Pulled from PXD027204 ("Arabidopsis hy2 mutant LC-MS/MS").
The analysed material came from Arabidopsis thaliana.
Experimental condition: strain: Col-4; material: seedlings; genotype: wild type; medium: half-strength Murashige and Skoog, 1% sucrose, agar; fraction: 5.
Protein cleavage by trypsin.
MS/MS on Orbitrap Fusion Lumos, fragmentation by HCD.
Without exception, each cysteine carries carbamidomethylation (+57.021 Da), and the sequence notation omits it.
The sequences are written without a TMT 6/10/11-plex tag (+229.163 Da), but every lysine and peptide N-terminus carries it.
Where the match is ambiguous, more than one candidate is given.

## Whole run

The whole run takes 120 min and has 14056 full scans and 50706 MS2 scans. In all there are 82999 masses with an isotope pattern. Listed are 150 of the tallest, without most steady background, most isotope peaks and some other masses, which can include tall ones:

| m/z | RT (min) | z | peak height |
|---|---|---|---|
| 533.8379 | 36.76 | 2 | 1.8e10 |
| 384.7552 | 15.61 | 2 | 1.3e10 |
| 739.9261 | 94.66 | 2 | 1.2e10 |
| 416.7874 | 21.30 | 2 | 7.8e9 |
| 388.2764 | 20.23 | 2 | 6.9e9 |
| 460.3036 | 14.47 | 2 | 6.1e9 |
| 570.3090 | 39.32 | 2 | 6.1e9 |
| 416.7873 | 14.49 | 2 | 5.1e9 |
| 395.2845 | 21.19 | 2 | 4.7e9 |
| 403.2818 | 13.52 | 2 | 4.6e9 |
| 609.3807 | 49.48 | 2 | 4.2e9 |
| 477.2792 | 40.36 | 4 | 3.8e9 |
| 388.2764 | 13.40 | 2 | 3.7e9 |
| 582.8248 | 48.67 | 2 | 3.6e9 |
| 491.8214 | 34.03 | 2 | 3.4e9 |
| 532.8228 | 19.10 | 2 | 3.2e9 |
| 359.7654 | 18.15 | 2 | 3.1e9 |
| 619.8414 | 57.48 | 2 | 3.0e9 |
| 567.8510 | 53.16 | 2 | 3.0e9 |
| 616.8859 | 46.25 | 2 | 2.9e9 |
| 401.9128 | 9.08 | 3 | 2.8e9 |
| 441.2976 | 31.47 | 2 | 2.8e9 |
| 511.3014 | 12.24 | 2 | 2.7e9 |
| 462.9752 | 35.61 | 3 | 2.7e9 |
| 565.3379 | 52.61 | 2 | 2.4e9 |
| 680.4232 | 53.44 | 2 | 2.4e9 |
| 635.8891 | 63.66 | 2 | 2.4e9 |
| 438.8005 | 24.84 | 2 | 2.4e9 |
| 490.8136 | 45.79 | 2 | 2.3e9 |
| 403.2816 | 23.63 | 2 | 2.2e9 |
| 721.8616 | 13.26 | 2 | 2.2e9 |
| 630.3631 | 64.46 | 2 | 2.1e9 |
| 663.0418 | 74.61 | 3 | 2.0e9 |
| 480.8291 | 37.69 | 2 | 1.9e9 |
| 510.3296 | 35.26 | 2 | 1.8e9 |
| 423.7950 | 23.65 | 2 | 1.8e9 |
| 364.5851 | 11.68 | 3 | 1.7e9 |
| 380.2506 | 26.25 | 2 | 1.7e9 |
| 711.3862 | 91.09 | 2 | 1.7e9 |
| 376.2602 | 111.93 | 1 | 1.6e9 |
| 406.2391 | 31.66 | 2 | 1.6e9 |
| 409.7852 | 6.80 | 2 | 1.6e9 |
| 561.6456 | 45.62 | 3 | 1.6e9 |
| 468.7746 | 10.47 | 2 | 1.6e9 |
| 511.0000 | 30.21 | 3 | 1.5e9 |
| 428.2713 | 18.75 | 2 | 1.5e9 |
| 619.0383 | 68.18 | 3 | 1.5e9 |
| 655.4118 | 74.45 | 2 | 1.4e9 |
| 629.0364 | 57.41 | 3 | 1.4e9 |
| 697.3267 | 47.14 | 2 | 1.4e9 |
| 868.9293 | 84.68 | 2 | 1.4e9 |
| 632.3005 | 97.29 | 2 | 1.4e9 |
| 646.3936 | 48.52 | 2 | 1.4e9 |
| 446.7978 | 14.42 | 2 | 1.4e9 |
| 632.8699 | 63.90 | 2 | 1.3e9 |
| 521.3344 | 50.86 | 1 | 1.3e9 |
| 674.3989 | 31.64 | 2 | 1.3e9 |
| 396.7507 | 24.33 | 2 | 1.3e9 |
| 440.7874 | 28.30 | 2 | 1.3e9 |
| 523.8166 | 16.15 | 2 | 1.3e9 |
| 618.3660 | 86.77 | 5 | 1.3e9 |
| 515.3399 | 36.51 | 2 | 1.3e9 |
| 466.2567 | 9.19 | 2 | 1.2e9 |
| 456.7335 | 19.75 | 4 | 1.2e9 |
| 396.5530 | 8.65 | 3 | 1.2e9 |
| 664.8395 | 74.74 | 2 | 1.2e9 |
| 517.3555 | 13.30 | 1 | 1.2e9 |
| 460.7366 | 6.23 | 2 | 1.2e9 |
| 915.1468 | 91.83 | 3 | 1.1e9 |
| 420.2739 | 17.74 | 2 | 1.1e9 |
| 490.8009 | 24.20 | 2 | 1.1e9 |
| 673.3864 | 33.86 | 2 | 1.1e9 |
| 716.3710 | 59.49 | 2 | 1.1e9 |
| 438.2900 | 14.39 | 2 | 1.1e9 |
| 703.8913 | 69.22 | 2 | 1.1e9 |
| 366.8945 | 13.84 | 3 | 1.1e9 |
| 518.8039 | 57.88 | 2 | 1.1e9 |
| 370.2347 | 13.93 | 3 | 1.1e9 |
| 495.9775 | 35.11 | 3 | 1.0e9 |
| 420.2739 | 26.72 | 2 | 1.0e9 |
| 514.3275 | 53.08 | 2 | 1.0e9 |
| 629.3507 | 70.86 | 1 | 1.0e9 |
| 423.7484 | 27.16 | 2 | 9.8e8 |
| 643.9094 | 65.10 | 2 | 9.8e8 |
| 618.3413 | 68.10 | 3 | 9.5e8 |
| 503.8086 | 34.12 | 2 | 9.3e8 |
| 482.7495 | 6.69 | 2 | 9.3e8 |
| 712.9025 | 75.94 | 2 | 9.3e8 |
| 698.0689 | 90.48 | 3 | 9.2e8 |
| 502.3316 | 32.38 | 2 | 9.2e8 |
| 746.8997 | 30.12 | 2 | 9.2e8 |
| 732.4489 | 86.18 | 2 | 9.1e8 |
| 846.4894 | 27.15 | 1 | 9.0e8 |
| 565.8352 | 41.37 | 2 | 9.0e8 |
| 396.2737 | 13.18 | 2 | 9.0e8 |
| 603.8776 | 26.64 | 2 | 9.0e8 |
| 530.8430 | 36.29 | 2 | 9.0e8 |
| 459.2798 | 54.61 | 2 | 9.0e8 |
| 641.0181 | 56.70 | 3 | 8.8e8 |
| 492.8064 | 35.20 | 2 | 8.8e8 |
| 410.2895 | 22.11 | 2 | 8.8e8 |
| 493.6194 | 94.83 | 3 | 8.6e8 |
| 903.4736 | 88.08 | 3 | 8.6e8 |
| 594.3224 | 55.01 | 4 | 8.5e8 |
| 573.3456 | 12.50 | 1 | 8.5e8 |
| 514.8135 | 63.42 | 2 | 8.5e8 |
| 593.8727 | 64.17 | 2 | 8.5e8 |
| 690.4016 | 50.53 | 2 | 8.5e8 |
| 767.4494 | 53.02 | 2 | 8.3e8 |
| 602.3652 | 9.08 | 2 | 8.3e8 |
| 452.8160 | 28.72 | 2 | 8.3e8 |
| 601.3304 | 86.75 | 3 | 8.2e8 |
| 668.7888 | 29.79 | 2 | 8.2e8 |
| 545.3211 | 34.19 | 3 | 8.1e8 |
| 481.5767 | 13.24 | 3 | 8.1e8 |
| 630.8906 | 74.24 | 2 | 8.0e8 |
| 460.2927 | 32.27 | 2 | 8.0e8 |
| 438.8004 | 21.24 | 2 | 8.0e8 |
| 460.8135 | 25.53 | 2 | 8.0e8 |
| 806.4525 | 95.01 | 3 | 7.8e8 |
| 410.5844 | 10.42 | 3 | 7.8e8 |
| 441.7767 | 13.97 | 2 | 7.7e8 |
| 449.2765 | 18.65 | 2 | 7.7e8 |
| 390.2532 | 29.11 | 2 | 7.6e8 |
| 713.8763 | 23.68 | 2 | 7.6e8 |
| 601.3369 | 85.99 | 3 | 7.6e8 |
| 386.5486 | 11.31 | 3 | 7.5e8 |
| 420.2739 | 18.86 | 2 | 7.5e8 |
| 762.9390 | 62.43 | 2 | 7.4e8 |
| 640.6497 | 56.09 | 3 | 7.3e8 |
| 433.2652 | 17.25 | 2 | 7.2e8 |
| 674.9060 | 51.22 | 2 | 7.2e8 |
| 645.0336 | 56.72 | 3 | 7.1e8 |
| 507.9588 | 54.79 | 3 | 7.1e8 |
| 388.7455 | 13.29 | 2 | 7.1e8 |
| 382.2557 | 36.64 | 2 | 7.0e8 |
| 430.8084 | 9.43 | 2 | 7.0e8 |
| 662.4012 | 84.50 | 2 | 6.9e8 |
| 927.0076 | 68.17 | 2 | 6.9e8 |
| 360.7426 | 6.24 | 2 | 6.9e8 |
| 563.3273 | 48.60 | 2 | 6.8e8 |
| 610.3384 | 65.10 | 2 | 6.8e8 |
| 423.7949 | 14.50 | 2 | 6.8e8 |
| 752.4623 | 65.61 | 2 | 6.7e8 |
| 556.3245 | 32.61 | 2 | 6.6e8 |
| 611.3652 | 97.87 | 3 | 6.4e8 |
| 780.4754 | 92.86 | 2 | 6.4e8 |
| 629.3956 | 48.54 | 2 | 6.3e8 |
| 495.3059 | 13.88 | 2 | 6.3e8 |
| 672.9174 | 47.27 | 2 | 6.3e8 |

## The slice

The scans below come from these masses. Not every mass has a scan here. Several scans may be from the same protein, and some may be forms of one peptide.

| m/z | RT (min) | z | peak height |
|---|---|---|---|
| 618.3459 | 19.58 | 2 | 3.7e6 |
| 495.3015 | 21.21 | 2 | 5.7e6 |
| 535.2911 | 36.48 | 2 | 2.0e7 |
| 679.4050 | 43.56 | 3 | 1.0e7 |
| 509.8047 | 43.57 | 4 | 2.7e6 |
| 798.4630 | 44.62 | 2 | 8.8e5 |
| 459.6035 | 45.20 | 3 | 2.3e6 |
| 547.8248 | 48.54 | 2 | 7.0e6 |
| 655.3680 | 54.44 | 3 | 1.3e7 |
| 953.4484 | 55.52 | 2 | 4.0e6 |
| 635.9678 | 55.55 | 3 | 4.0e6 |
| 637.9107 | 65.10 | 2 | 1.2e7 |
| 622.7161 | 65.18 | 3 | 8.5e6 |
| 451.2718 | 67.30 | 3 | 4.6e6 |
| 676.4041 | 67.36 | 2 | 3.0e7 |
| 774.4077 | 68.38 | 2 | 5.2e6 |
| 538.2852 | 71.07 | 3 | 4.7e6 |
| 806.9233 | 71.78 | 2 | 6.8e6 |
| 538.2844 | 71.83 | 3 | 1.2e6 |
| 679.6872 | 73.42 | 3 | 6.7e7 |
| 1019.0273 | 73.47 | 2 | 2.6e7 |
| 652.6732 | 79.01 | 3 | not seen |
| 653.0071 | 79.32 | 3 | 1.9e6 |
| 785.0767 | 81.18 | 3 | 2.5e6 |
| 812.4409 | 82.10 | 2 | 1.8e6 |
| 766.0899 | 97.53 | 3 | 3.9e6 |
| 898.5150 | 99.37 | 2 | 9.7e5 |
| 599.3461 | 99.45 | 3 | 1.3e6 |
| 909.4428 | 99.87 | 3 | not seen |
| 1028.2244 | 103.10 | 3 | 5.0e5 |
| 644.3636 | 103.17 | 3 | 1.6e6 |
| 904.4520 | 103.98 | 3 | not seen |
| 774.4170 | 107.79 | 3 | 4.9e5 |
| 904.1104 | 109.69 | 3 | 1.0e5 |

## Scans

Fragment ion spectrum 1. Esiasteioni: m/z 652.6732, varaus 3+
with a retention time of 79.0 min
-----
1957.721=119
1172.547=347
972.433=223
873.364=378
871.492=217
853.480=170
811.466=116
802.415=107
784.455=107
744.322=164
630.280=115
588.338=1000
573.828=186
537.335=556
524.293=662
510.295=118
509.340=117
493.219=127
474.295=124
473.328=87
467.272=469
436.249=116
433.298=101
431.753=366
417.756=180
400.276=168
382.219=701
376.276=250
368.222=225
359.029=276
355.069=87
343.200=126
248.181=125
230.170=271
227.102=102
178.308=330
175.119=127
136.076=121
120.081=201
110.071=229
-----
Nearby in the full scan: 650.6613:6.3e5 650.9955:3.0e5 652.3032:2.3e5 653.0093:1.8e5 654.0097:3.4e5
Possible identities:
- LMNPVSLVENHSACR (99%)
Protein: Translocase of chloroplast 120, chloroplastic (TOC120, Q9LUS2) (or a close relative)
Interpreted peaks: 110.071 is imm(H); 175.119 is y1; 230.170 is whole tag; 474.295 is b2; 493.219 is y4; 588.338 is b3; 630.280 is y5; 744.322 is y6; 784.455 is b5; 853.480 is b6-H2O; 871.492 is b6; 873.364 is y7; 972.433 is y8; 1172.547 is y10

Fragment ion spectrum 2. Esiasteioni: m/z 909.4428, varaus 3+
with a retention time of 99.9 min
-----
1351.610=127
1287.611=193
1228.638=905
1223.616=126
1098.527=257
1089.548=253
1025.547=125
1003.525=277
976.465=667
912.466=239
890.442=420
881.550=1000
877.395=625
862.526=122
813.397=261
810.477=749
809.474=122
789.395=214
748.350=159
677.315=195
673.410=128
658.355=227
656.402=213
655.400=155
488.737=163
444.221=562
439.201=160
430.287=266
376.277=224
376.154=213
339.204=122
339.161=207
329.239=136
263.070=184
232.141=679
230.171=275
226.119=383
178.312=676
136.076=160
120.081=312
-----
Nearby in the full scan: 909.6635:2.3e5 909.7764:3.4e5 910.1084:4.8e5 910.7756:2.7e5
Possible identities:
- GNEM[Oxidation]AEVLM[Oxidation]DFPQLTMTLPDGR (99%)
Protein: V-type proton ATPase catalytic subunit A (VHA-A, O23654)
Interpreted peaks: 120.081 is imm(F); 226.119 is PQ internal; 230.171 is whole tag; 232.141 is y2; 263.070 is M[Oxidation]D internal; 339.204 is PQL internal; 376.154 is LM[Oxidation]D internal; 444.221 is y4; 658.355 is y6; 677.315 is b4; 748.350 is b5; 789.395 is y7; 813.397 is b6-CH4SO; 877.395 is b6; 890.442 is y8; 912.466 is b7-CH4SO; 976.465 is b7; 1003.525 is y9; 1025.547 is b8-CH4SO; 1089.548 is b8; 1228.638 is y11; 1287.611 is b10-CH4SO; 1351.610 is b10

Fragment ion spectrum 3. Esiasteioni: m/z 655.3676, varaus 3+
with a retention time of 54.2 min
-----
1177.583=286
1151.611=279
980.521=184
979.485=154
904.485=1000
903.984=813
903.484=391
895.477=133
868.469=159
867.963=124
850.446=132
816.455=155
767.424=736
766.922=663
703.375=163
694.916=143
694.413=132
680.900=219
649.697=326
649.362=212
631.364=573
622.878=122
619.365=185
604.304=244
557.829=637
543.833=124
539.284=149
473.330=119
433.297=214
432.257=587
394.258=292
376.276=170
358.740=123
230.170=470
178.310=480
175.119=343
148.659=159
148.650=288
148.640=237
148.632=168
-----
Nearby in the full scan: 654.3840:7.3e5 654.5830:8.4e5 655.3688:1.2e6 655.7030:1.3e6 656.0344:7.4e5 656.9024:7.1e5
Possible identities:
- EKAPTEFVGDVSAR (99%)
Protein: ABC transporter G family member 11 (ABCG11, Q8RXN0)
Interpreted peaks: 175.119 is y1; 230.170 is whole tag; 358.740 is b2 2+; 394.258 is b3 2+; 432.257 is y4; 557.829 is b6 2+; 604.304 is y6; 631.364 is b7 2+; 649.362 is precursor-H2O 3+; 649.697 is precursor-NH3 3+; 680.900 is b8 2+; 703.375 is y7; 766.922 is b10 2+; 767.424 is b10 2+ isotope; 816.455 is b11 2+; 850.446 is y8; 979.485 is y9; 1177.583 is y11

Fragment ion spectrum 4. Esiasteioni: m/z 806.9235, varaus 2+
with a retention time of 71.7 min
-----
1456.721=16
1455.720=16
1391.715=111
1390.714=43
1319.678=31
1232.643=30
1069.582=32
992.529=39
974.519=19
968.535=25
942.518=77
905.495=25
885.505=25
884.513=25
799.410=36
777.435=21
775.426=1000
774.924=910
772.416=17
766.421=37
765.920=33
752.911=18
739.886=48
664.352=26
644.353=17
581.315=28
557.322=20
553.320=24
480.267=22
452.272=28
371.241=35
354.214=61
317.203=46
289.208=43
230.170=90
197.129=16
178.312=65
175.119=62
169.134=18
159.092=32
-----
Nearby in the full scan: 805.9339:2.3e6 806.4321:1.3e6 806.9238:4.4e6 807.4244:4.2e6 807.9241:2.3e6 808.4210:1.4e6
Possible identities:
- SYTM[Oxidation]LQSWPVR (90%)
Protein: V-type proton ATPase catalytic subunit A (VHA-A, O23654)
Interpreted peaks: 159.092 is imm(W); 175.119 is y1; 230.170 is whole tag; 289.208 is a1; 317.203 is b1; 354.214 is y3-NH3; 371.241 is y3; 452.272 is a2; 480.267 is b2; 553.320 is a3; 557.322 is y4; 581.315 is b3; 644.353 is y5; 664.352 is b4-CH4SO; 772.416 is y6; 774.924 is precursor-CH4SO 2+; 775.426 is precursor-CH4SO 2+ isotope; 777.435 is b5-CH4SO; 885.505 is y7; 905.495 is b6-CH4SO; 968.535 is y8-CH4SO; 992.529 is b7-CH4SO; 1069.582 is y9-CH4SO; 1232.643 is y10-CH4SO

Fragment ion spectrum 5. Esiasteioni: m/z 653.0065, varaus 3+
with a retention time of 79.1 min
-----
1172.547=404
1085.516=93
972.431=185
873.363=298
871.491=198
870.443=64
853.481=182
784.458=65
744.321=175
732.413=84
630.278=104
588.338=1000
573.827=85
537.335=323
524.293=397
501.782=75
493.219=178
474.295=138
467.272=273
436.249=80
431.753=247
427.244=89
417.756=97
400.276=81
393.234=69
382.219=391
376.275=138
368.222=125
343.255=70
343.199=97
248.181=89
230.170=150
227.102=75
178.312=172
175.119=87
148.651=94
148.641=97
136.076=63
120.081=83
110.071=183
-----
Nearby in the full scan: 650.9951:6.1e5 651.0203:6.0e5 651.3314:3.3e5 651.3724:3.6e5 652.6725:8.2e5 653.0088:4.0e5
Possible identities:
- LMNPVSLVENHSACR isolated at M+1 (99%)
Protein: Translocase of chloroplast 120, chloroplastic (TOC120, Q9LUS2) (or a close relative)
Interpreted peaks: 110.071 is imm(H); 175.119 is y1; 230.170 is whole tag; 343.255 is b1; 474.295 is b2; 493.219 is y4; 588.338 is b3; 630.278 is y5; 744.321 is y6; 784.458 is b5; 853.481 is b6-H2O; 871.491 is b6; 873.363 is y7; 972.431 is y8; 1085.516 is y9; 1172.547 is y10

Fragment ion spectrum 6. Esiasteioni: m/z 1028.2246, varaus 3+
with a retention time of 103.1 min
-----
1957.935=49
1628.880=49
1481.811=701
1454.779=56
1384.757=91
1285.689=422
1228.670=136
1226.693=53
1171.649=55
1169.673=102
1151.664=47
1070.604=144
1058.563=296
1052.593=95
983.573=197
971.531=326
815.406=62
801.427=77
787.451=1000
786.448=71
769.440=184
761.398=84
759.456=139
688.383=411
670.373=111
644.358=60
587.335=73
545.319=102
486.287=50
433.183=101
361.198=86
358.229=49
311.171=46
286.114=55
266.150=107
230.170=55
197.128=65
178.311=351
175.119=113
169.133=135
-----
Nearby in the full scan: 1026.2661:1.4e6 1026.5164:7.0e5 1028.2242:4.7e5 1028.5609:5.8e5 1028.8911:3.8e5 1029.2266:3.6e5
Possible identities:
- QQTTVPVSVGGGNFPVGGLSPLSEAIWR (99%)
Protein: ABC transporter G family member 11 (ABCG11, Q8RXN0)
Interpreted peaks: 169.133 is VP-CO internal; 175.119 is y1; 197.128 is VP internal; 230.170 is whole tag; 286.114 is GGGN internal; 311.171 is PVGG internal; 358.229 is b1; 361.198 is y2; 486.287 is b2; 545.319 is y4; 587.335 is b3; 670.373 is b4-H2O; 688.383 is b4; 759.456 is a5; 761.398 is y6; 769.440 is b5-H2O; 787.451 is b5; 971.531 is y8; 983.573 is b7; 1052.593 is b8-H2O; 1058.563 is y9; 1070.604 is b8; 1151.664 is b9-H2O; 1169.673 is b9; 1171.649 is y10; 1226.693 is b10; 1228.670 is y11; 1285.689 is y12; 1384.757 is y13; 1454.779 is b13; 1481.811 is y14; 1628.880 is y15

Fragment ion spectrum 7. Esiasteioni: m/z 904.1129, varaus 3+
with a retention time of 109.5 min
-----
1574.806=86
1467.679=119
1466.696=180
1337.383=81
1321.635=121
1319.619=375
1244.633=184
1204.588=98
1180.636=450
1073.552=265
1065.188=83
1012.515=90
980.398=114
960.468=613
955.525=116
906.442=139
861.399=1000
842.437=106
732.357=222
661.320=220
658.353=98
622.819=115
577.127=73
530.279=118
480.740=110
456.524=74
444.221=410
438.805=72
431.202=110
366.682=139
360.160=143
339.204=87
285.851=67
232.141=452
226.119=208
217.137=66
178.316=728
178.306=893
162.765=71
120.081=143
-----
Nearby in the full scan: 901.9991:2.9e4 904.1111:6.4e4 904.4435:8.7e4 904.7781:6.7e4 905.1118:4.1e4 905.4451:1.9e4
Relative to scan 2, the neutral mass is about 15.99 Da lighter. Shared peaks include that scan's y2, y4 and y6. Shifted by that mass: scan 2's b4 to 661.320, b5 to 732.357, b6 to 861.399, b7 to 960.468, b8 to 1073.552.
Possible identities:
- GNEMAEVLMDFPQLTM[Oxidation]TLPDGR (99%)
Protein: V-type proton ATPase catalytic subunit A (VHA-A, O23654)
Interpreted peaks: 120.081 is imm(F); 226.119 is PQ internal; 232.141 is y2; 339.204 is PQL internal; 360.160 is LMD internal; 444.221 is y4; 530.279 is b3; 622.819 is y11 2+; 658.353 is y6; 661.320 is b4; 732.357 is b5; 842.437 is y8-CH4SO; 861.399 is b6; 906.442 is y8; 955.525 is y9-CH4SO; 960.468 is b7; 1073.552 is b8; 1180.636 is y11-CH4SO; 1204.588 is b9; 1244.633 is y11; 1319.619 is b10; 1466.696 is b11

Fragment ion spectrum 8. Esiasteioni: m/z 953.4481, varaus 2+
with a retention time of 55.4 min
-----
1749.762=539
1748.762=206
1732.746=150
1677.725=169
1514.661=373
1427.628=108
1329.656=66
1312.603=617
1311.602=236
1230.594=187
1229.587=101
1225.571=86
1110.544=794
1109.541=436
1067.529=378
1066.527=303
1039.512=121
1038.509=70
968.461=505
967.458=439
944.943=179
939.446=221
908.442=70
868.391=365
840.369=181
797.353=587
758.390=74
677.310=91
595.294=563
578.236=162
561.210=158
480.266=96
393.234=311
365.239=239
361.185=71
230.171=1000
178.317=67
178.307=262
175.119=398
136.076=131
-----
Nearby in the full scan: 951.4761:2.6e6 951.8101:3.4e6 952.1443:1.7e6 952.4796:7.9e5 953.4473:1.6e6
Possible identities:
- YSN[Deamidated]SDAVVYVGCGER (99%)
Protein: V-type proton ATPase catalytic subunit A (VHA-A, O23654)
Interpreted peaks: 136.076 is imm(Y); 175.119 is y1; 230.171 is whole tag; 361.185 is y3; 365.239 is a1; 393.234 is b1; 480.266 is b2; 561.210 is y5-NH3; 578.236 is y5; 595.294 is b3; 677.310 is y6; 797.353 is b5; 840.369 is y7; 868.391 is b6; 944.943 is precursor-NH3 2+; 967.458 is b7; 968.461 is b7 isotope; 1038.509 is y9; 1066.527 is b8; 1067.529 is b8 isotope; 1109.541 is y10; 1229.587 is b9; 1311.602 is y12

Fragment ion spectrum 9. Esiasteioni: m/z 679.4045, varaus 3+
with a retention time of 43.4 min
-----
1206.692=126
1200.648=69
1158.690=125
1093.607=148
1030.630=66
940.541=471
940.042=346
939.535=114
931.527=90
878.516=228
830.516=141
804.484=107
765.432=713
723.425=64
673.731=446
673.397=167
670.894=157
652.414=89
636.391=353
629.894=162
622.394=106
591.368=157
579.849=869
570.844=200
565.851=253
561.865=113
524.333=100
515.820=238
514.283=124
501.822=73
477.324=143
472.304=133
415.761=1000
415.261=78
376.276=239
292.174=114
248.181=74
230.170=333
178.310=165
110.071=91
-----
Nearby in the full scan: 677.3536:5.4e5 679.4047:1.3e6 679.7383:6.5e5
Possible identities:
- KQDISQISSNTK (99%)
Protein: Peptidyl-prolyl cis-trans isomerase FKBP53 (FKBP53, Q93ZG9)
Interpreted peaks: 230.170 is whole tag; 376.276 is y1; 415.761 is b3 2+; 472.304 is b4 2+; 477.324 is y2; 515.820 is b5 2+; 570.844 is b6-H2O 2+; 579.849 is b6 2+; 591.368 is y3; 636.391 is b7 2+; 673.397 is precursor-H2O 3+; 673.731 is precursor-NH3 3+; 723.425 is b9 2+; 765.432 is y5; 830.516 is b3; 878.516 is y6; 1030.630 is b5; 1093.607 is y8; 1158.690 is b6; 1206.692 is y9

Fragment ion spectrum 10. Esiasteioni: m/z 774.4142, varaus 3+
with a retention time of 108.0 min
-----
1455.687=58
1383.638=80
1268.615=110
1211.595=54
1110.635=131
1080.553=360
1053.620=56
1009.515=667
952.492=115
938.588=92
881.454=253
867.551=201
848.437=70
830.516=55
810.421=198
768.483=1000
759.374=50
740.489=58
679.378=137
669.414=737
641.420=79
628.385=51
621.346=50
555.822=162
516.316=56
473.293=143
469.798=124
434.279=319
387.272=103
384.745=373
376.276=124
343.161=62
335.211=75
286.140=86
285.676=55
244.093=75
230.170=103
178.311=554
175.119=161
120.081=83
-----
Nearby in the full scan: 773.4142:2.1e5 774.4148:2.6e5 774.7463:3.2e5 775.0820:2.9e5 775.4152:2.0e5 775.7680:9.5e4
Possible identities:
- VSGPVVVADGMAGAAMYELVR (99%)
Protein: V-type proton ATPase catalytic subunit A (VHA-A, O23654)
Interpreted peaks: 175.119 is y1; 230.170 is whole tag; 244.093 is ADG internal; 286.140 is VAD internal; 343.161 is VADG internal; 387.272 is y3; 473.293 is b3; 516.316 is y4; 641.420 is a5; 669.414 is b5; 679.378 is y5; 740.489 is a6; 768.483 is b6; 810.421 is y6; 867.551 is b7; 881.454 is y7; 938.588 is b8; 952.492 is y8; 1009.515 is y9; 1053.620 is b9; 1080.553 is y10; 1110.635 is b10; 1211.595 is y11; 1268.615 is y12; 1383.638 is y13

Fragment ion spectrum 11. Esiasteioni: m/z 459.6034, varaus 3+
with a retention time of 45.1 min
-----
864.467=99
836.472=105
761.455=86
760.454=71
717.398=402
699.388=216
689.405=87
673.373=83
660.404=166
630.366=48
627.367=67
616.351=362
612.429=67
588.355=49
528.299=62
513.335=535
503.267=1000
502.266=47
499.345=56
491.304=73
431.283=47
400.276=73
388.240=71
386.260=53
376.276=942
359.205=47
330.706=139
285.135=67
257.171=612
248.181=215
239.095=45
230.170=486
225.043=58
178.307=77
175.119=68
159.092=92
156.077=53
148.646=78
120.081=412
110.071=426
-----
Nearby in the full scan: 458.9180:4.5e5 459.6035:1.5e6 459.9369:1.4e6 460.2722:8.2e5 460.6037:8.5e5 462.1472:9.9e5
Possible identities:
- TGDITFHK (99%)
Protein: Methyltransferase FkbM domain-containing protein (C24_LOCUS8912, A0A5S9X1Y5)
Interpreted peaks: 110.071 is imm(H); 120.081 is imm(F); 230.170 is whole tag; 257.171 is y2 2+; 285.135 is FH internal; 330.706 is y3 2+; 376.276 is y1; 388.240 is b2; 503.267 is b3; 513.335 is y2; 588.355 is a4; 616.351 is b4; 660.404 is y3; 689.405 is a5; 699.388 is b5-H2O; 717.398 is b5; 761.455 is y4; 836.472 is a6; 864.467 is b6

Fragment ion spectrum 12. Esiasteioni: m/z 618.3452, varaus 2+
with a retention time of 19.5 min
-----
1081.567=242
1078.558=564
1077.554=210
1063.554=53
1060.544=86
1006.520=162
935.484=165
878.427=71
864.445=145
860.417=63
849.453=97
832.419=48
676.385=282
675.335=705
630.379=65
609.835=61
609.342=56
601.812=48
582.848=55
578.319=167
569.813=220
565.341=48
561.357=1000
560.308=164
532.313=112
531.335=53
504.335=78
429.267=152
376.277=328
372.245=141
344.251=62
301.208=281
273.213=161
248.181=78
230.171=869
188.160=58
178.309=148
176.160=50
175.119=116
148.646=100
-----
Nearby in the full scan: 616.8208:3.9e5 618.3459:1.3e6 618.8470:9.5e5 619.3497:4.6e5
Possible identities:
- AAGMDGQK (99%)
Protein: V-type proton ATPase catalytic subunit A (VHA-A, O23654)
Interpreted peaks: 230.171 is whole tag; 273.213 is a1; 301.208 is b1; 344.251 is a2; 372.245 is b2; 376.277 is y1; 429.267 is b3; 504.335 is y2; 532.313 is a4; 560.308 is b4; 561.357 is y3; 609.342 is precursor-H2O 2+; 609.835 is precursor-NH3 2+; 675.335 is b5; 676.385 is y4; 832.419 is a7; 860.417 is b7; 864.445 is y6; 935.484 is y7

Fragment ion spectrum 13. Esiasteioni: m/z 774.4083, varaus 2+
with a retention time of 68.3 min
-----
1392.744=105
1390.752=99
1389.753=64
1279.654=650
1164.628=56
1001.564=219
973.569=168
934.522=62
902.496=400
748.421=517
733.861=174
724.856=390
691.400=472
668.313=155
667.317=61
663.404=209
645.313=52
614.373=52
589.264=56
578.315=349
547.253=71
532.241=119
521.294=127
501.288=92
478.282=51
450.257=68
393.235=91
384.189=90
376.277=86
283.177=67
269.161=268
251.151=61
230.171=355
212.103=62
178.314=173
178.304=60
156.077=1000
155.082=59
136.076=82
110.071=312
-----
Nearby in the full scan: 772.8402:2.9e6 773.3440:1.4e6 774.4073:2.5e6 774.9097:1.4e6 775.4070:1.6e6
Possible identities: unassigned

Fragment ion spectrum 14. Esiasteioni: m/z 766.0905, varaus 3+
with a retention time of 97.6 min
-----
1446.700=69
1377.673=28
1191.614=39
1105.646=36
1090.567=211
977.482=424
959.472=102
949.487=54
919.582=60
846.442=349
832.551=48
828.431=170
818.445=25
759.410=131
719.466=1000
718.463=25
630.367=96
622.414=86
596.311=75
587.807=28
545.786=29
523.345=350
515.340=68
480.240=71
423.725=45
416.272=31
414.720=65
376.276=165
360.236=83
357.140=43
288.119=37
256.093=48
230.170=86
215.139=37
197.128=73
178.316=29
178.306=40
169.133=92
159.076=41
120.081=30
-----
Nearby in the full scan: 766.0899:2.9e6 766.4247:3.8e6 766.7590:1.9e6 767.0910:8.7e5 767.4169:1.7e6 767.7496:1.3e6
Possible identities:
- SVVDESMLTGESLPVFK (99%)
Protein: Copper-transporting ATPase PAA2, chloroplastic (PAA2, B9DFX7)
Interpreted peaks: 120.081 is imm(F); 159.076 is TG internal; 169.133 is PV-CO internal; 197.128 is PV internal; 215.139 is LT internal; 230.170 is whole tag; 288.119 is TGE internal; 360.236 is y4 2+; 376.276 is y1; 416.272 is b2; 515.340 is b3; 523.345 is y2; 622.414 is y3; 630.367 is b4; 719.466 is y4; 759.410 is b5; 818.445 is a6; 828.431 is b6-H2O; 832.551 is y5; 846.442 is b6; 919.582 is y6; 949.487 is a7; 959.472 is b7-H2O; 977.482 is b7; 1090.567 is b8; 1105.646 is y8; 1191.614 is b9; 1377.673 is b11; 1446.700 is b12-H2O

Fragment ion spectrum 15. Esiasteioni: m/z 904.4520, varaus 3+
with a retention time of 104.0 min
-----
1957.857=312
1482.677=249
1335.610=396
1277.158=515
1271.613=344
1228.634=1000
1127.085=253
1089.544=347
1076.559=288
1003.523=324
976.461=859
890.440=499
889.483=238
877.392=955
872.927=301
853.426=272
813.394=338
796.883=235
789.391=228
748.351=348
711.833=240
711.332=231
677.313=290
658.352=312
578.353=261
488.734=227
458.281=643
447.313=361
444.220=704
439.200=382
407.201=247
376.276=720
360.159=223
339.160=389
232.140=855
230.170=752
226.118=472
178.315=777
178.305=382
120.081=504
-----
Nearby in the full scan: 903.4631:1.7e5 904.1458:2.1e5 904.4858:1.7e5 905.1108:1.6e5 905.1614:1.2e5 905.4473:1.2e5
Possible identities:
- GNEM[Oxidation]AEVLMDFPQLTMTLPDGR isolated at M+1 (90%)
Protein: V-type proton ATPase catalytic subunit A (VHA-A, O23654)
Interpreted peaks: 120.081 is imm(F); 226.118 is PQ internal; 230.170 is whole tag; 232.140 is y2; 360.159 is LMD internal; 444.220 is y4; 658.352 is y6; 677.313 is b4; 748.351 is b5; 789.391 is y7; 813.394 is b6-CH4SO; 877.392 is b6; 890.440 is y8; 976.461 is b7; 1003.523 is y9; 1089.544 is b8; 1228.634 is y11; 1271.613 is b10-CH4SO; 1335.610 is b10; 1482.677 is b11

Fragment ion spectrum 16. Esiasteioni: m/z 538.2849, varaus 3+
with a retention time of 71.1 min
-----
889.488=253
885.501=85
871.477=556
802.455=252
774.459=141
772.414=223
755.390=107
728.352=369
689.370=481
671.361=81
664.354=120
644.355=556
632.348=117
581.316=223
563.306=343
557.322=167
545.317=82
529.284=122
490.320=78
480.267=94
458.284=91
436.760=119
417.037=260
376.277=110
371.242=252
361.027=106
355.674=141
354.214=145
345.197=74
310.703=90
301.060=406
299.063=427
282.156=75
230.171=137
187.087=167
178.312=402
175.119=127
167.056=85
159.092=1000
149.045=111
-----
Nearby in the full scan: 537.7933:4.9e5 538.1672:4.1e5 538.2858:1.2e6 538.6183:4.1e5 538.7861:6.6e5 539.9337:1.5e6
The same neutral mass as scan 4, at another charge. Recurring here: scan 4's b2, b3, y1, y3, y4, y5, y6 and y7.
Possible identities:
- SYTM[Oxidation]LQSWPVR (99%)
Protein: V-type proton ATPase catalytic subunit A (VHA-A, O23654)
Interpreted peaks: 159.092 is imm(W); 175.119 is y1; 230.171 is whole tag; 354.214 is y3-NH3; 371.242 is y3; 480.267 is b2; 557.322 is y4; 563.306 is b3-H2O; 581.316 is b3; 644.355 is y5; 664.354 is b4-CH4SO; 728.352 is b4; 755.390 is y6-NH3; 772.414 is y6; 885.501 is y7

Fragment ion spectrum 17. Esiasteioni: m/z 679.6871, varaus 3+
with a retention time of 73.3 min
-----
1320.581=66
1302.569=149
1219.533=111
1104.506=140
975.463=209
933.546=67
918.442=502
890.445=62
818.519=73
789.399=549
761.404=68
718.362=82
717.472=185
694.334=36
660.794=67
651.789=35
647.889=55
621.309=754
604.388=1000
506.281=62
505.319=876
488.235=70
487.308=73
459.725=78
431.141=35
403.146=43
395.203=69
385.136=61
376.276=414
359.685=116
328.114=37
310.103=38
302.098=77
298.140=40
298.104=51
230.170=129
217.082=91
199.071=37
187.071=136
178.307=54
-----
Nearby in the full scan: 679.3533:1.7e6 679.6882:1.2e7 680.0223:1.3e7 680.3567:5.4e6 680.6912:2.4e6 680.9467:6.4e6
Possible identities:
- FEDPAEGEDTLVEK (99%)
Protein: V-type proton ATPase catalytic subunit A (VHA-A, O23654)
Interpreted peaks: 187.071 is EG internal; 199.071 is DT-H2O internal; 217.082 is DT internal; 230.170 is whole tag; 298.140 is PAE internal; 302.098 is GED internal; 376.276 is y1; 403.146 is GEDT internal; 431.141 is EGED internal; 487.308 is y2-H2O; 505.319 is y2; 506.281 is b2; 604.388 is y3; 621.309 is b3; 717.472 is y4; 718.362 is b4; 761.404 is a5; 789.399 is b5; 818.519 is y5; 890.445 is a6; 918.442 is b6; 933.546 is y6; 975.463 is b7; 1104.506 is b8; 1219.533 is b9; 1302.569 is b10-H2O; 1320.581 is b10

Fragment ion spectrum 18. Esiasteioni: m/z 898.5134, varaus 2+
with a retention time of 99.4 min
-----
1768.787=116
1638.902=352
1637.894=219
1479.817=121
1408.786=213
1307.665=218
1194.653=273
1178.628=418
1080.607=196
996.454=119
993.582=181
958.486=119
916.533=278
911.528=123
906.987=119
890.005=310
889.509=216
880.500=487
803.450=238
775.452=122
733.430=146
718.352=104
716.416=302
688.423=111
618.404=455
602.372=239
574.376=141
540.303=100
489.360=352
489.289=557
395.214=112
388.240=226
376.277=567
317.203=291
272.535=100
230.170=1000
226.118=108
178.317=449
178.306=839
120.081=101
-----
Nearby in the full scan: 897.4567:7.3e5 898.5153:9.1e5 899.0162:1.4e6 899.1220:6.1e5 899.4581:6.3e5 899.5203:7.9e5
Possible identities:
- SATINSIFDELK (99%)
Protein: Translocase of chloroplast 120, chloroplastic (TOC120, Q9LUS2)
Interpreted peaks: 120.081 is imm(F); 230.170 is whole tag; 317.203 is b1; 376.277 is y1; 388.240 is b2; 489.289 is b3; 489.360 is y2; 574.376 is a4; 602.372 is b4; 618.404 is y3; 688.423 is a5; 716.416 is b5; 733.430 is y4; 775.452 is a6; 803.450 is b6; 880.500 is y5; 889.509 is precursor-H2O 2+; 890.005 is precursor-NH3 2+; 916.533 is b7; 993.582 is y6; 1080.607 is y7; 1178.628 is b9; 1194.653 is y8; 1307.665 is b10; 1408.786 is y10; 1479.817 is y11

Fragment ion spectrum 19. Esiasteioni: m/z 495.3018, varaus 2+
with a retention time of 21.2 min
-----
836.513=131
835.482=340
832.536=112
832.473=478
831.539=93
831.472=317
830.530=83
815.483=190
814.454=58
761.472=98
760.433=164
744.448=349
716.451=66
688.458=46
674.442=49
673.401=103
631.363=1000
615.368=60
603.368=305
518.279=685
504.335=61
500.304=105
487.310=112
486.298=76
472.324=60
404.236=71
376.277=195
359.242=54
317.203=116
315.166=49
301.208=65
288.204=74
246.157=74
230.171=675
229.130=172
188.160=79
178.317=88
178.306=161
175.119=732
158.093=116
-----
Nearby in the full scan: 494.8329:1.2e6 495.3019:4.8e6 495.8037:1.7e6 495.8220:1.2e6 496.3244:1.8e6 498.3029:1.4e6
Possible identities:
- SSNLIAR (90%)
- SSNILAR (5%)
The I/L forms fit the peaks equally well.
Protein: Translocase of chloroplast 120, chloroplastic (TOC120, Q9LUS2) (or a close relative)
Interpreted peaks, taking the likeliest candidate: 158.093 is y1-NH3; 175.119 is y1; 229.130 is y2-NH3; 230.171 is whole tag; 246.157 is y2; 315.166 is SNL internal; 317.203 is b1; 359.242 is y3; 404.236 is b2; 472.324 is y4; 486.298 is precursor-H2O 2+; 518.279 is b3; 603.368 is a4; 631.363 is b4; 673.401 is y6; 716.451 is a5; 744.448 is b5; 815.483 is b6

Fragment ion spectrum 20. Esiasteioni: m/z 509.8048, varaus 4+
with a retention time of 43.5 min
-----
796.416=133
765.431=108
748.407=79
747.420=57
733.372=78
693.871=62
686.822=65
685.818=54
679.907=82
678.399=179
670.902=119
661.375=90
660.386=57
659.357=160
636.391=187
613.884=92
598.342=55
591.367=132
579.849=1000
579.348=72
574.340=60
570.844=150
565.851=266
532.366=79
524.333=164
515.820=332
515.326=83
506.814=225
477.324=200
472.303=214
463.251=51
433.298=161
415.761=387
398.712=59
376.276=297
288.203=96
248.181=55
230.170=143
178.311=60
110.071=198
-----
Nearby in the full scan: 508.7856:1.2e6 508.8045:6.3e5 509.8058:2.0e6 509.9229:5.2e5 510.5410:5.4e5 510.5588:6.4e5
The same neutral mass as scan 9, in a different charge state and at about the same time. The peaks in common include that scan's b4 2+, b5 2+, b6 2+, b7 2+, y1, y2, y3 and y5.
Possible identities:
- KQDISQISSNTK (99%)
Protein: Peptidyl-prolyl cis-trans isomerase FKBP53 (FKBP53, Q93ZG9)
Interpreted peaks: 230.170 is whole tag; 376.276 is y1; 415.761 is b3 2+; 472.303 is b4 2+; 477.324 is y2; 506.814 is b5-H2O 2+; 515.820 is b5 2+; 570.844 is b6-H2O 2+; 574.340 is y3-NH3; 579.849 is b6 2+; 591.367 is y3; 636.391 is b7 2+; 660.386 is y4-H2O; 661.375 is y4-NH3; 670.902 is b8-H2O 2+; 678.399 is y4; 679.907 is b8 2+; 747.420 is y5-H2O; 748.407 is y5-NH3; 765.431 is y5

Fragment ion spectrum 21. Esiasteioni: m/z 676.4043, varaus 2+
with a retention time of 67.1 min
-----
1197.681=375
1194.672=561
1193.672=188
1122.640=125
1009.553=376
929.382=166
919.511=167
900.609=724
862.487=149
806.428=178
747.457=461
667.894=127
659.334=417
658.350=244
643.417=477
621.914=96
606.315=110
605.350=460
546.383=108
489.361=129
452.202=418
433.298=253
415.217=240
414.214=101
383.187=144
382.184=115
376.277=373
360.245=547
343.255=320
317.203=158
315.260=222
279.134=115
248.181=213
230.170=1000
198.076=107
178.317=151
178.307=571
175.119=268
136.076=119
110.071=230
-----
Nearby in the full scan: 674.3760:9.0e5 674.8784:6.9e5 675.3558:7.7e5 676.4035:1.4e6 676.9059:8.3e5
Possible identities:
- IFDSNIGK (99%)
Protein: Peptidyl-prolyl cis-trans isomerase FKBP53 (FKBP53, Q93ZG9)
Interpreted peaks: 230.170 is whole tag; 315.260 is a1; 343.255 is b1; 376.277 is y1; 433.298 is y2; 546.383 is y3; 605.350 is b3; 667.894 is precursor-NH3 2+; 747.457 is y5; 806.428 is b5; 862.487 is y6; 919.511 is b6; 1009.553 is y7

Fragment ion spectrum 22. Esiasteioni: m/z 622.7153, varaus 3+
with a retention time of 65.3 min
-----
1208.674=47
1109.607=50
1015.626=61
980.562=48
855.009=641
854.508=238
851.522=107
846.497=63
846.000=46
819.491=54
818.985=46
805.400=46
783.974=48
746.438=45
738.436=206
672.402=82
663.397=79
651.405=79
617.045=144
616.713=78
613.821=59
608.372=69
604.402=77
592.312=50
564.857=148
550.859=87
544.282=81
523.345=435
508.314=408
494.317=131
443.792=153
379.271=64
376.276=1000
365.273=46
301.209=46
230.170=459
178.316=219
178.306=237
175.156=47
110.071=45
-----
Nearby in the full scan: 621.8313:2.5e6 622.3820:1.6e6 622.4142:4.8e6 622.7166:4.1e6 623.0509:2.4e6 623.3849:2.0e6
Possible identities:
- AKVEEISQFK (99%)
Protein: ABC transporter G family member 11 (ABCG11, Q8RXN0)
Interpreted peaks: 230.170 is whole tag; 301.209 is b1; 376.276 is y1; 379.271 is b3 2+; 443.792 is b4 2+; 508.314 is b5 2+; 523.345 is y2; 564.857 is b6 2+; 608.372 is b7 2+; 616.713 is precursor-H2O 3+; 617.045 is precursor-NH3 3+; 651.405 is y3; 663.397 is b8-H2O 2+; 672.402 is b8 2+; 738.436 is y4; 851.522 is y5; 980.562 is y6; 1015.626 is b5; 1109.607 is y7; 1208.674 is y8

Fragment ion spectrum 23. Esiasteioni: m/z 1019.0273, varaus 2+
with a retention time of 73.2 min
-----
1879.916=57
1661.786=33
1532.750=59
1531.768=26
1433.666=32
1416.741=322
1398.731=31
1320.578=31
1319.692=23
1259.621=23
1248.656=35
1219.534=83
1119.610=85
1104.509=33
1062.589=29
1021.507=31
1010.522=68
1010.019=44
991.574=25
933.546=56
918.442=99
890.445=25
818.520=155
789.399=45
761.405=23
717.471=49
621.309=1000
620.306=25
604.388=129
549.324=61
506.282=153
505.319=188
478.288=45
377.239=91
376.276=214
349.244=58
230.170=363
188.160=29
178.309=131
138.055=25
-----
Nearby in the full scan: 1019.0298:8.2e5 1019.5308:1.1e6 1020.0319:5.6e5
The same neutral mass as scan 17, in a different charge state and at about the same time. The peaks in common include that scan's b9, b10, y1, y2, y3, y4, y5 and y6.
Possible identities:
- FEDPAEGEDTLVEK (99%)
Protein: V-type proton ATPase catalytic subunit A (VHA-A, O23654)
Interpreted peaks: 230.170 is whole tag; 349.244 is a1; 376.276 is y1; 377.239 is b1; 478.288 is a2; 505.319 is y2; 506.282 is b2; 604.388 is y3; 621.309 is b3; 717.471 is y4; 761.405 is a5; 789.399 is b5; 818.520 is y5; 890.445 is a6; 918.442 is b6; 933.546 is y6; 1010.019 is precursor-H2O 2+; 1010.522 is precursor-NH3 2+; 1062.589 is y7; 1104.509 is b8; 1119.610 is y8; 1219.534 is b9; 1248.656 is y9; 1319.692 is y10; 1320.578 is b10; 1398.731 is y11-H2O; 1416.741 is y11; 1433.666 is b11; 1531.768 is y12; 1661.786 is b13

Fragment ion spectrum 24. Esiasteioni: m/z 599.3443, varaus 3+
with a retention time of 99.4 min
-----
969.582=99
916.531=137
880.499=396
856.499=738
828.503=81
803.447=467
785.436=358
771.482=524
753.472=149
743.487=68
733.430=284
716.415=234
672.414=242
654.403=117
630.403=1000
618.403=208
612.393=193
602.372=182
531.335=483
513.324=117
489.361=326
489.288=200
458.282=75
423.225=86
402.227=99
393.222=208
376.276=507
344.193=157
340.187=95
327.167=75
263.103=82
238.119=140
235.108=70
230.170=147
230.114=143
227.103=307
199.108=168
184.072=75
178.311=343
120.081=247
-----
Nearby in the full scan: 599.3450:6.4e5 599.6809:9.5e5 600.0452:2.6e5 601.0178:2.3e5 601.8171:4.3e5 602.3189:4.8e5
The same neutral mass as scan 18, at another charge and at about the same time. The peaks in common include scan 18's b5, b6, b7, y1, y2, y3, y4 and y5.
Possible identities:
- SATINSIFDELK (99%)
Protein: Translocase of chloroplast 120, chloroplastic (TOC120, Q9LUS2)
Interpreted peaks: 120.081 is imm(F); 230.170 is whole tag; 376.276 is y1; 489.288 is b3; 489.361 is y2; 602.372 is b4; 618.403 is y3; 716.415 is b5; 733.430 is y4; 785.436 is b6-H2O; 803.447 is b6; 880.499 is y5; 916.531 is b7

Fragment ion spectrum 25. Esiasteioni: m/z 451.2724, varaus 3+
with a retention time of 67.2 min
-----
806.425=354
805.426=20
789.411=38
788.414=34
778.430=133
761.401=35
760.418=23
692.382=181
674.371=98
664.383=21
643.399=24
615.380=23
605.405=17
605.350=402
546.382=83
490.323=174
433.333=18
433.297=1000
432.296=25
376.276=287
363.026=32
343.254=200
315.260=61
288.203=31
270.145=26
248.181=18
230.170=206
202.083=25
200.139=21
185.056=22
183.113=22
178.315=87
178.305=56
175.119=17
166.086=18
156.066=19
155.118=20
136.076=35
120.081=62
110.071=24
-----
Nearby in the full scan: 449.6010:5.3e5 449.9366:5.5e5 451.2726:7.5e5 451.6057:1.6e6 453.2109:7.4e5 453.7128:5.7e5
Same neutral mass as scan 21, at another charge and at about the same time. Shared peaks include scan 21's b1, b3, b5, y1, y2 and y3.
Possible identities:
- IFDSNIGK (99%)
Protein: Peptidyl-prolyl cis-trans isomerase FKBP53 (FKBP53, Q93ZG9)
Interpreted peaks: 120.081 is imm(F); 202.083 is SN internal; 230.170 is whole tag; 315.260 is a1; 343.254 is b1; 376.276 is y1; 433.297 is y2; 490.323 is b2; 546.382 is y3; 605.350 is b3; 643.399 is y4-NH3; 664.383 is a4; 674.371 is b4-H2O; 692.382 is b4; 778.430 is a5; 788.414 is b5-H2O; 806.425 is b5

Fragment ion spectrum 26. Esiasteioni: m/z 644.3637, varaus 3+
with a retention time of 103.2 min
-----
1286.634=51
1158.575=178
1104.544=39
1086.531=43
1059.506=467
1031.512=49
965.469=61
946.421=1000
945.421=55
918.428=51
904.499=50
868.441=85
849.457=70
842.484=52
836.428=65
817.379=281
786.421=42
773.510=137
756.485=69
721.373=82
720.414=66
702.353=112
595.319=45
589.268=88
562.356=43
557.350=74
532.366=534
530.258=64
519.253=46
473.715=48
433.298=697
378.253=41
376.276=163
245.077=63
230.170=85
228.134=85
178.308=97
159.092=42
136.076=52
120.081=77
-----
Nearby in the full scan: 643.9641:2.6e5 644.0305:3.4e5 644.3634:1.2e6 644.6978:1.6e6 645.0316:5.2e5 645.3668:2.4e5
Possible identities:
- EDDLN[Deamidated]EIVQLVGK (99%)
Protein: V-type proton ATPase catalytic subunit A (VHA-A, O23654)
Interpreted peaks: 228.134 is VQ internal; 230.170 is whole tag; 245.077 is N[Deamidated]E internal; 376.276 is y1; 433.298 is y2; 532.366 is y3; 589.268 is b3; 702.353 is b4; 720.414 is y11-H2O 2+; 756.485 is y5-NH3; 773.510 is y5; 817.379 is b5; 918.428 is a6; 946.421 is b6; 1031.512 is a7; 1059.506 is b7; 1158.575 is b8; 1286.634 is b9

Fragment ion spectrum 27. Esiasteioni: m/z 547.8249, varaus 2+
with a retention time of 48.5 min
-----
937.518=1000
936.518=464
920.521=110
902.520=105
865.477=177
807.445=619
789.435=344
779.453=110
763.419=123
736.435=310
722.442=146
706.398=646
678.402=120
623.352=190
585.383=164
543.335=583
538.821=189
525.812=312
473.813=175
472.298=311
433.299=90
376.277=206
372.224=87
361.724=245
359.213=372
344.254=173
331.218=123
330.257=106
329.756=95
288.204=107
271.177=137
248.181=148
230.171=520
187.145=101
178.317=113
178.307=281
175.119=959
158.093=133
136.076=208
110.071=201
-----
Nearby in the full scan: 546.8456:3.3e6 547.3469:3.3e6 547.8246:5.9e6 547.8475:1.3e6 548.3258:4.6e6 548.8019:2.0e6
Possible identities:
- ELAYTIR (50%)
- ELAYTLR (50%)
The I/L forms fit the peaks equally well.
Protein: Translocase of chloroplast 120, chloroplastic (TOC120, Q9LUS2) (or a close relative)
Interpreted peaks, taking the likeliest candidate: 136.076 is imm(Y); 158.093 is y1-NH3; 175.119 is y1; 230.171 is whole tag; 271.177 is y2-NH3; 288.204 is y2; 331.218 is a1; 359.213 is b1; 372.224 is y3-NH3; 472.298 is b2; 538.821 is precursor-H2O 2+; 543.335 is b3; 623.352 is y5; 678.402 is a4; 706.398 is b4; 736.435 is y6; 779.453 is a5; 789.435 is b5-H2O; 807.445 is b5; 902.520 is b6-H2O

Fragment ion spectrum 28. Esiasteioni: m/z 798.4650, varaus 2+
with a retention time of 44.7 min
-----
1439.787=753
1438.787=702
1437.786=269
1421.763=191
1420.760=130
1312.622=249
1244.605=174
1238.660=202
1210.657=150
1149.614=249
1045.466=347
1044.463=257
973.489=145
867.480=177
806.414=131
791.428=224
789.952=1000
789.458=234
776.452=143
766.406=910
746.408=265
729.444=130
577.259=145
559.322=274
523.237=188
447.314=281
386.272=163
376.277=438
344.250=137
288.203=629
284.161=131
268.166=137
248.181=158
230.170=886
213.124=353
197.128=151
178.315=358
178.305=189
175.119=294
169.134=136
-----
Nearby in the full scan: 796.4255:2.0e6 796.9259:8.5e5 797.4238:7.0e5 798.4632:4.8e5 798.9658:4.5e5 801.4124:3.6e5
Possible identities:
- RLTESGFEAK (90%)
Protein: Copper-transporting ATPase PAA2, chloroplastic (PAA2, B9DFX7)
Interpreted peaks: 230.170 is whole tag; 376.277 is y1; 386.272 is b1; 447.314 is y2; 729.444 is b4; 789.458 is precursor-H2O 2+; 789.952 is precursor-NH3 2+; 867.480 is y6; 1149.614 is b8; 1210.657 is y9

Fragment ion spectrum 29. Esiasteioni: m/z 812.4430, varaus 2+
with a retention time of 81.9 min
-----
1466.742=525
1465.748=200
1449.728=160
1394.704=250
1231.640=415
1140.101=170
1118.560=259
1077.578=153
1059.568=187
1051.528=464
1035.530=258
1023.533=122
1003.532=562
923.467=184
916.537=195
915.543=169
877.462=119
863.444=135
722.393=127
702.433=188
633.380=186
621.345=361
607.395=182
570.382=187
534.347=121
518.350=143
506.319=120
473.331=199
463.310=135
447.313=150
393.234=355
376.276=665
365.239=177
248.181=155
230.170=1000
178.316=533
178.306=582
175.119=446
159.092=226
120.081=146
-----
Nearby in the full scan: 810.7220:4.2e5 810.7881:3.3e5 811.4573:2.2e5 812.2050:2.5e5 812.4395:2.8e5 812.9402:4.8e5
Possible identities:
- YLDTSNQWLVR (99%)
Protein: Translocase of chloroplast 120, chloroplastic (TOC120, Q9LUS2)
Interpreted peaks: 159.092 is imm(W); 175.119 is y1; 230.170 is whole tag; 365.239 is a1; 393.234 is b1; 506.319 is b2; 621.345 is b3; 722.393 is b4; 923.467 is b6; 1003.532 is y8; 1023.533 is a7; 1051.528 is b7; 1118.560 is y9; 1231.640 is y10

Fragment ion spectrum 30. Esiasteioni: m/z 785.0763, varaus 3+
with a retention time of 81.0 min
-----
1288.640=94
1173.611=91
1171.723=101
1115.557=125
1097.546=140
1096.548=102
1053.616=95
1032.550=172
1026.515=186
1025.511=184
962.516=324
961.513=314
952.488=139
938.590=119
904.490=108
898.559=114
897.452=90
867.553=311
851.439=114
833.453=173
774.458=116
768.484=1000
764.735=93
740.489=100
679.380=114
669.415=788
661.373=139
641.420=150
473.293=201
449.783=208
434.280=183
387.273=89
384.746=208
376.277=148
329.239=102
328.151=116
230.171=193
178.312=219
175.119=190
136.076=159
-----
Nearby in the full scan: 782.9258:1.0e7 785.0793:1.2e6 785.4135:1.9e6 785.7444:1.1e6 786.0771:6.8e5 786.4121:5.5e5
Against scan 10, the neutral mass is about 31.99 Da heavier. Shared peaks include that scan's b5, b6, b7, b8, b9, y1, y3 and y5.
Possible identities:
- VSGPVVVADGM[Oxidation]AGAAM[Oxidation]YELVR (99%)
Protein: V-type proton ATPase catalytic subunit A (VHA-A, O23654)
Interpreted peaks: 136.076 is imm(Y); 175.119 is y1; 230.171 is whole tag; 329.239 is b1; 387.273 is y3; 473.293 is b3; 641.420 is a5; 661.373 is y5-H2O; 669.415 is b5; 679.380 is y5; 740.489 is a6; 768.484 is b6; 833.453 is y7-CH4SO; 867.553 is b7; 897.452 is y7; 904.490 is y8-CH4SO; 938.590 is b8; 961.513 is y9-CH4SO; 962.516 is y9-CH4SO isotope; 1025.511 is y9; 1026.515 is y9 isotope; 1032.550 is y10-CH4SO; 1053.616 is b9; 1096.548 is y10; 1097.546 is y10 isotope

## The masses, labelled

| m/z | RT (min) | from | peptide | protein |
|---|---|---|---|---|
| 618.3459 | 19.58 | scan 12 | AAGMDGQK | VHA-A |
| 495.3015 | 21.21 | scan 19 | SSNLIAR | TOC120 (or a close relative) |
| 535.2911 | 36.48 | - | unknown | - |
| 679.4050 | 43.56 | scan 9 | KQDISQISSNTK | FKBP53 |
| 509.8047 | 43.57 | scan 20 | KQDISQISSNTK | FKBP53 |
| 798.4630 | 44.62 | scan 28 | RLTESGFEAK | PAA2 |
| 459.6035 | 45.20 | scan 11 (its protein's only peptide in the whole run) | TGDITFHK | Methyltransferase FkbM domain-containing protein (A0A5S9X1Y5) (rests on one peptide) |
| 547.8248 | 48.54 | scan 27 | ELAYTIR (I or L uncertain) | TOC120 (or a close relative) |
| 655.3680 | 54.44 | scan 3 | EKAPTEFVGDVSAR | ABCG11 |
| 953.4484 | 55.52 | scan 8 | YSN[Deamidated]SDAVVYVGCGER | VHA-A |
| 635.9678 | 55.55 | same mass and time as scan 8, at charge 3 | YSN[Deamidated]SDAVVYVGCGER | VHA-A |
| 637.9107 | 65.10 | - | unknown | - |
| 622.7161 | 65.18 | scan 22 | AKVEEISQFK | ABCG11 |
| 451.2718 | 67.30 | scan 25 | IFDSNIGK | FKBP53 |
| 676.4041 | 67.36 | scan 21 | IFDSNIGK | FKBP53 |
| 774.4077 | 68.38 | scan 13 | unknown | - |
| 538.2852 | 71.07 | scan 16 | SYTM[Oxidation]LQSWPVR | VHA-A |
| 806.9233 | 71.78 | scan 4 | SYTM[Oxidation]LQSWPVR | VHA-A |
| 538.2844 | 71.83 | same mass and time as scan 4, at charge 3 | SYTM[Oxidation]LQSWPVR | VHA-A |
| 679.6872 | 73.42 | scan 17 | FEDPAEGEDTLVEK | VHA-A |
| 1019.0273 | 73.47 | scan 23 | FEDPAEGEDTLVEK | VHA-A |
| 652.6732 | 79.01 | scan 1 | LMNPVSLVENHSACR | TOC120 (or a close relative) |
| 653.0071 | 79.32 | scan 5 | LMNPVSLVENHSACR isolated at M+1 | TOC120 (or a close relative) |
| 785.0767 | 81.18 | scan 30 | VSGPVVVADGM[Oxidation]AGAAM[Oxidation]YELVR | VHA-A |
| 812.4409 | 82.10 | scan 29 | YLDTSNQWLVR | TOC120 |
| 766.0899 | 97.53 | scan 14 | SVVDESMLTGESLPVFK | PAA2 |
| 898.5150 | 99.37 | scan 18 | SATINSIFDELK | TOC120 |
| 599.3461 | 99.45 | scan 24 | SATINSIFDELK | TOC120 |
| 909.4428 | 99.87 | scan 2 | GNEM[Oxidation]AEVLM[Oxidation]DFPQLTMTLPDGR | VHA-A |
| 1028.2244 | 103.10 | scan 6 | QQTTVPVSVGGGNFPVGGLSPLSEAIWR | ABCG11 |
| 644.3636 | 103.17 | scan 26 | EDDLN[Deamidated]EIVQLVGK | VHA-A |
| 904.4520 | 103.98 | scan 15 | GNEM[Oxidation]AEVLMDFPQLTMTLPDGR isolated at M+1 | VHA-A |
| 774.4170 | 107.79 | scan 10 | VSGPVVVADGMAGAAMYELVR | VHA-A |
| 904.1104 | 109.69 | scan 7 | GNEMAEVLMDFPQLTM[Oxidation]TLPDGR | VHA-A |

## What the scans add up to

- Scans 1, 5, 18, 19, 24, 27 and 29: 5 peptides of Translocase of chloroplast 120, chloroplastic (TOC120, Q9LUS2). These scans cover residues 470-481, 623-637, 838-848, 922-928 and 1035-1041 of its 1089 residues. 3 of the peptides could also come from a close relative.
- Scans 2, 4, 7, 8, 10, 12, 15, 16, 17, 23, 26 and 30: 7 peptides of V-type proton ATPase catalytic subunit A (VHA-A, O23654). These scans cover residues 27-47, 204-214, 268-304, 489-501, 561-568 and 590-603 of its 623 residues.
- Scans 3, 6 and 22: 3 peptides of ABC transporter G family member 11 (ABCG11, Q8RXN0). These scans cover residues 8-49 and 358-367 of its 703 residues.
- Scans 9, 20, 21 and 25: 2 peptides of Peptidyl-prolyl cis-trans isomerase FKBP53 (FKBP53, Q93ZG9). These scans cover residues 296-307 and 406-413 of its 477 residues.
- Scans 14 and 28: 2 peptides of Copper-transporting ATPase PAA2, chloroplastic (PAA2, B9DFX7). These scans cover residues 137-146 and 376-392 of its 883 residues.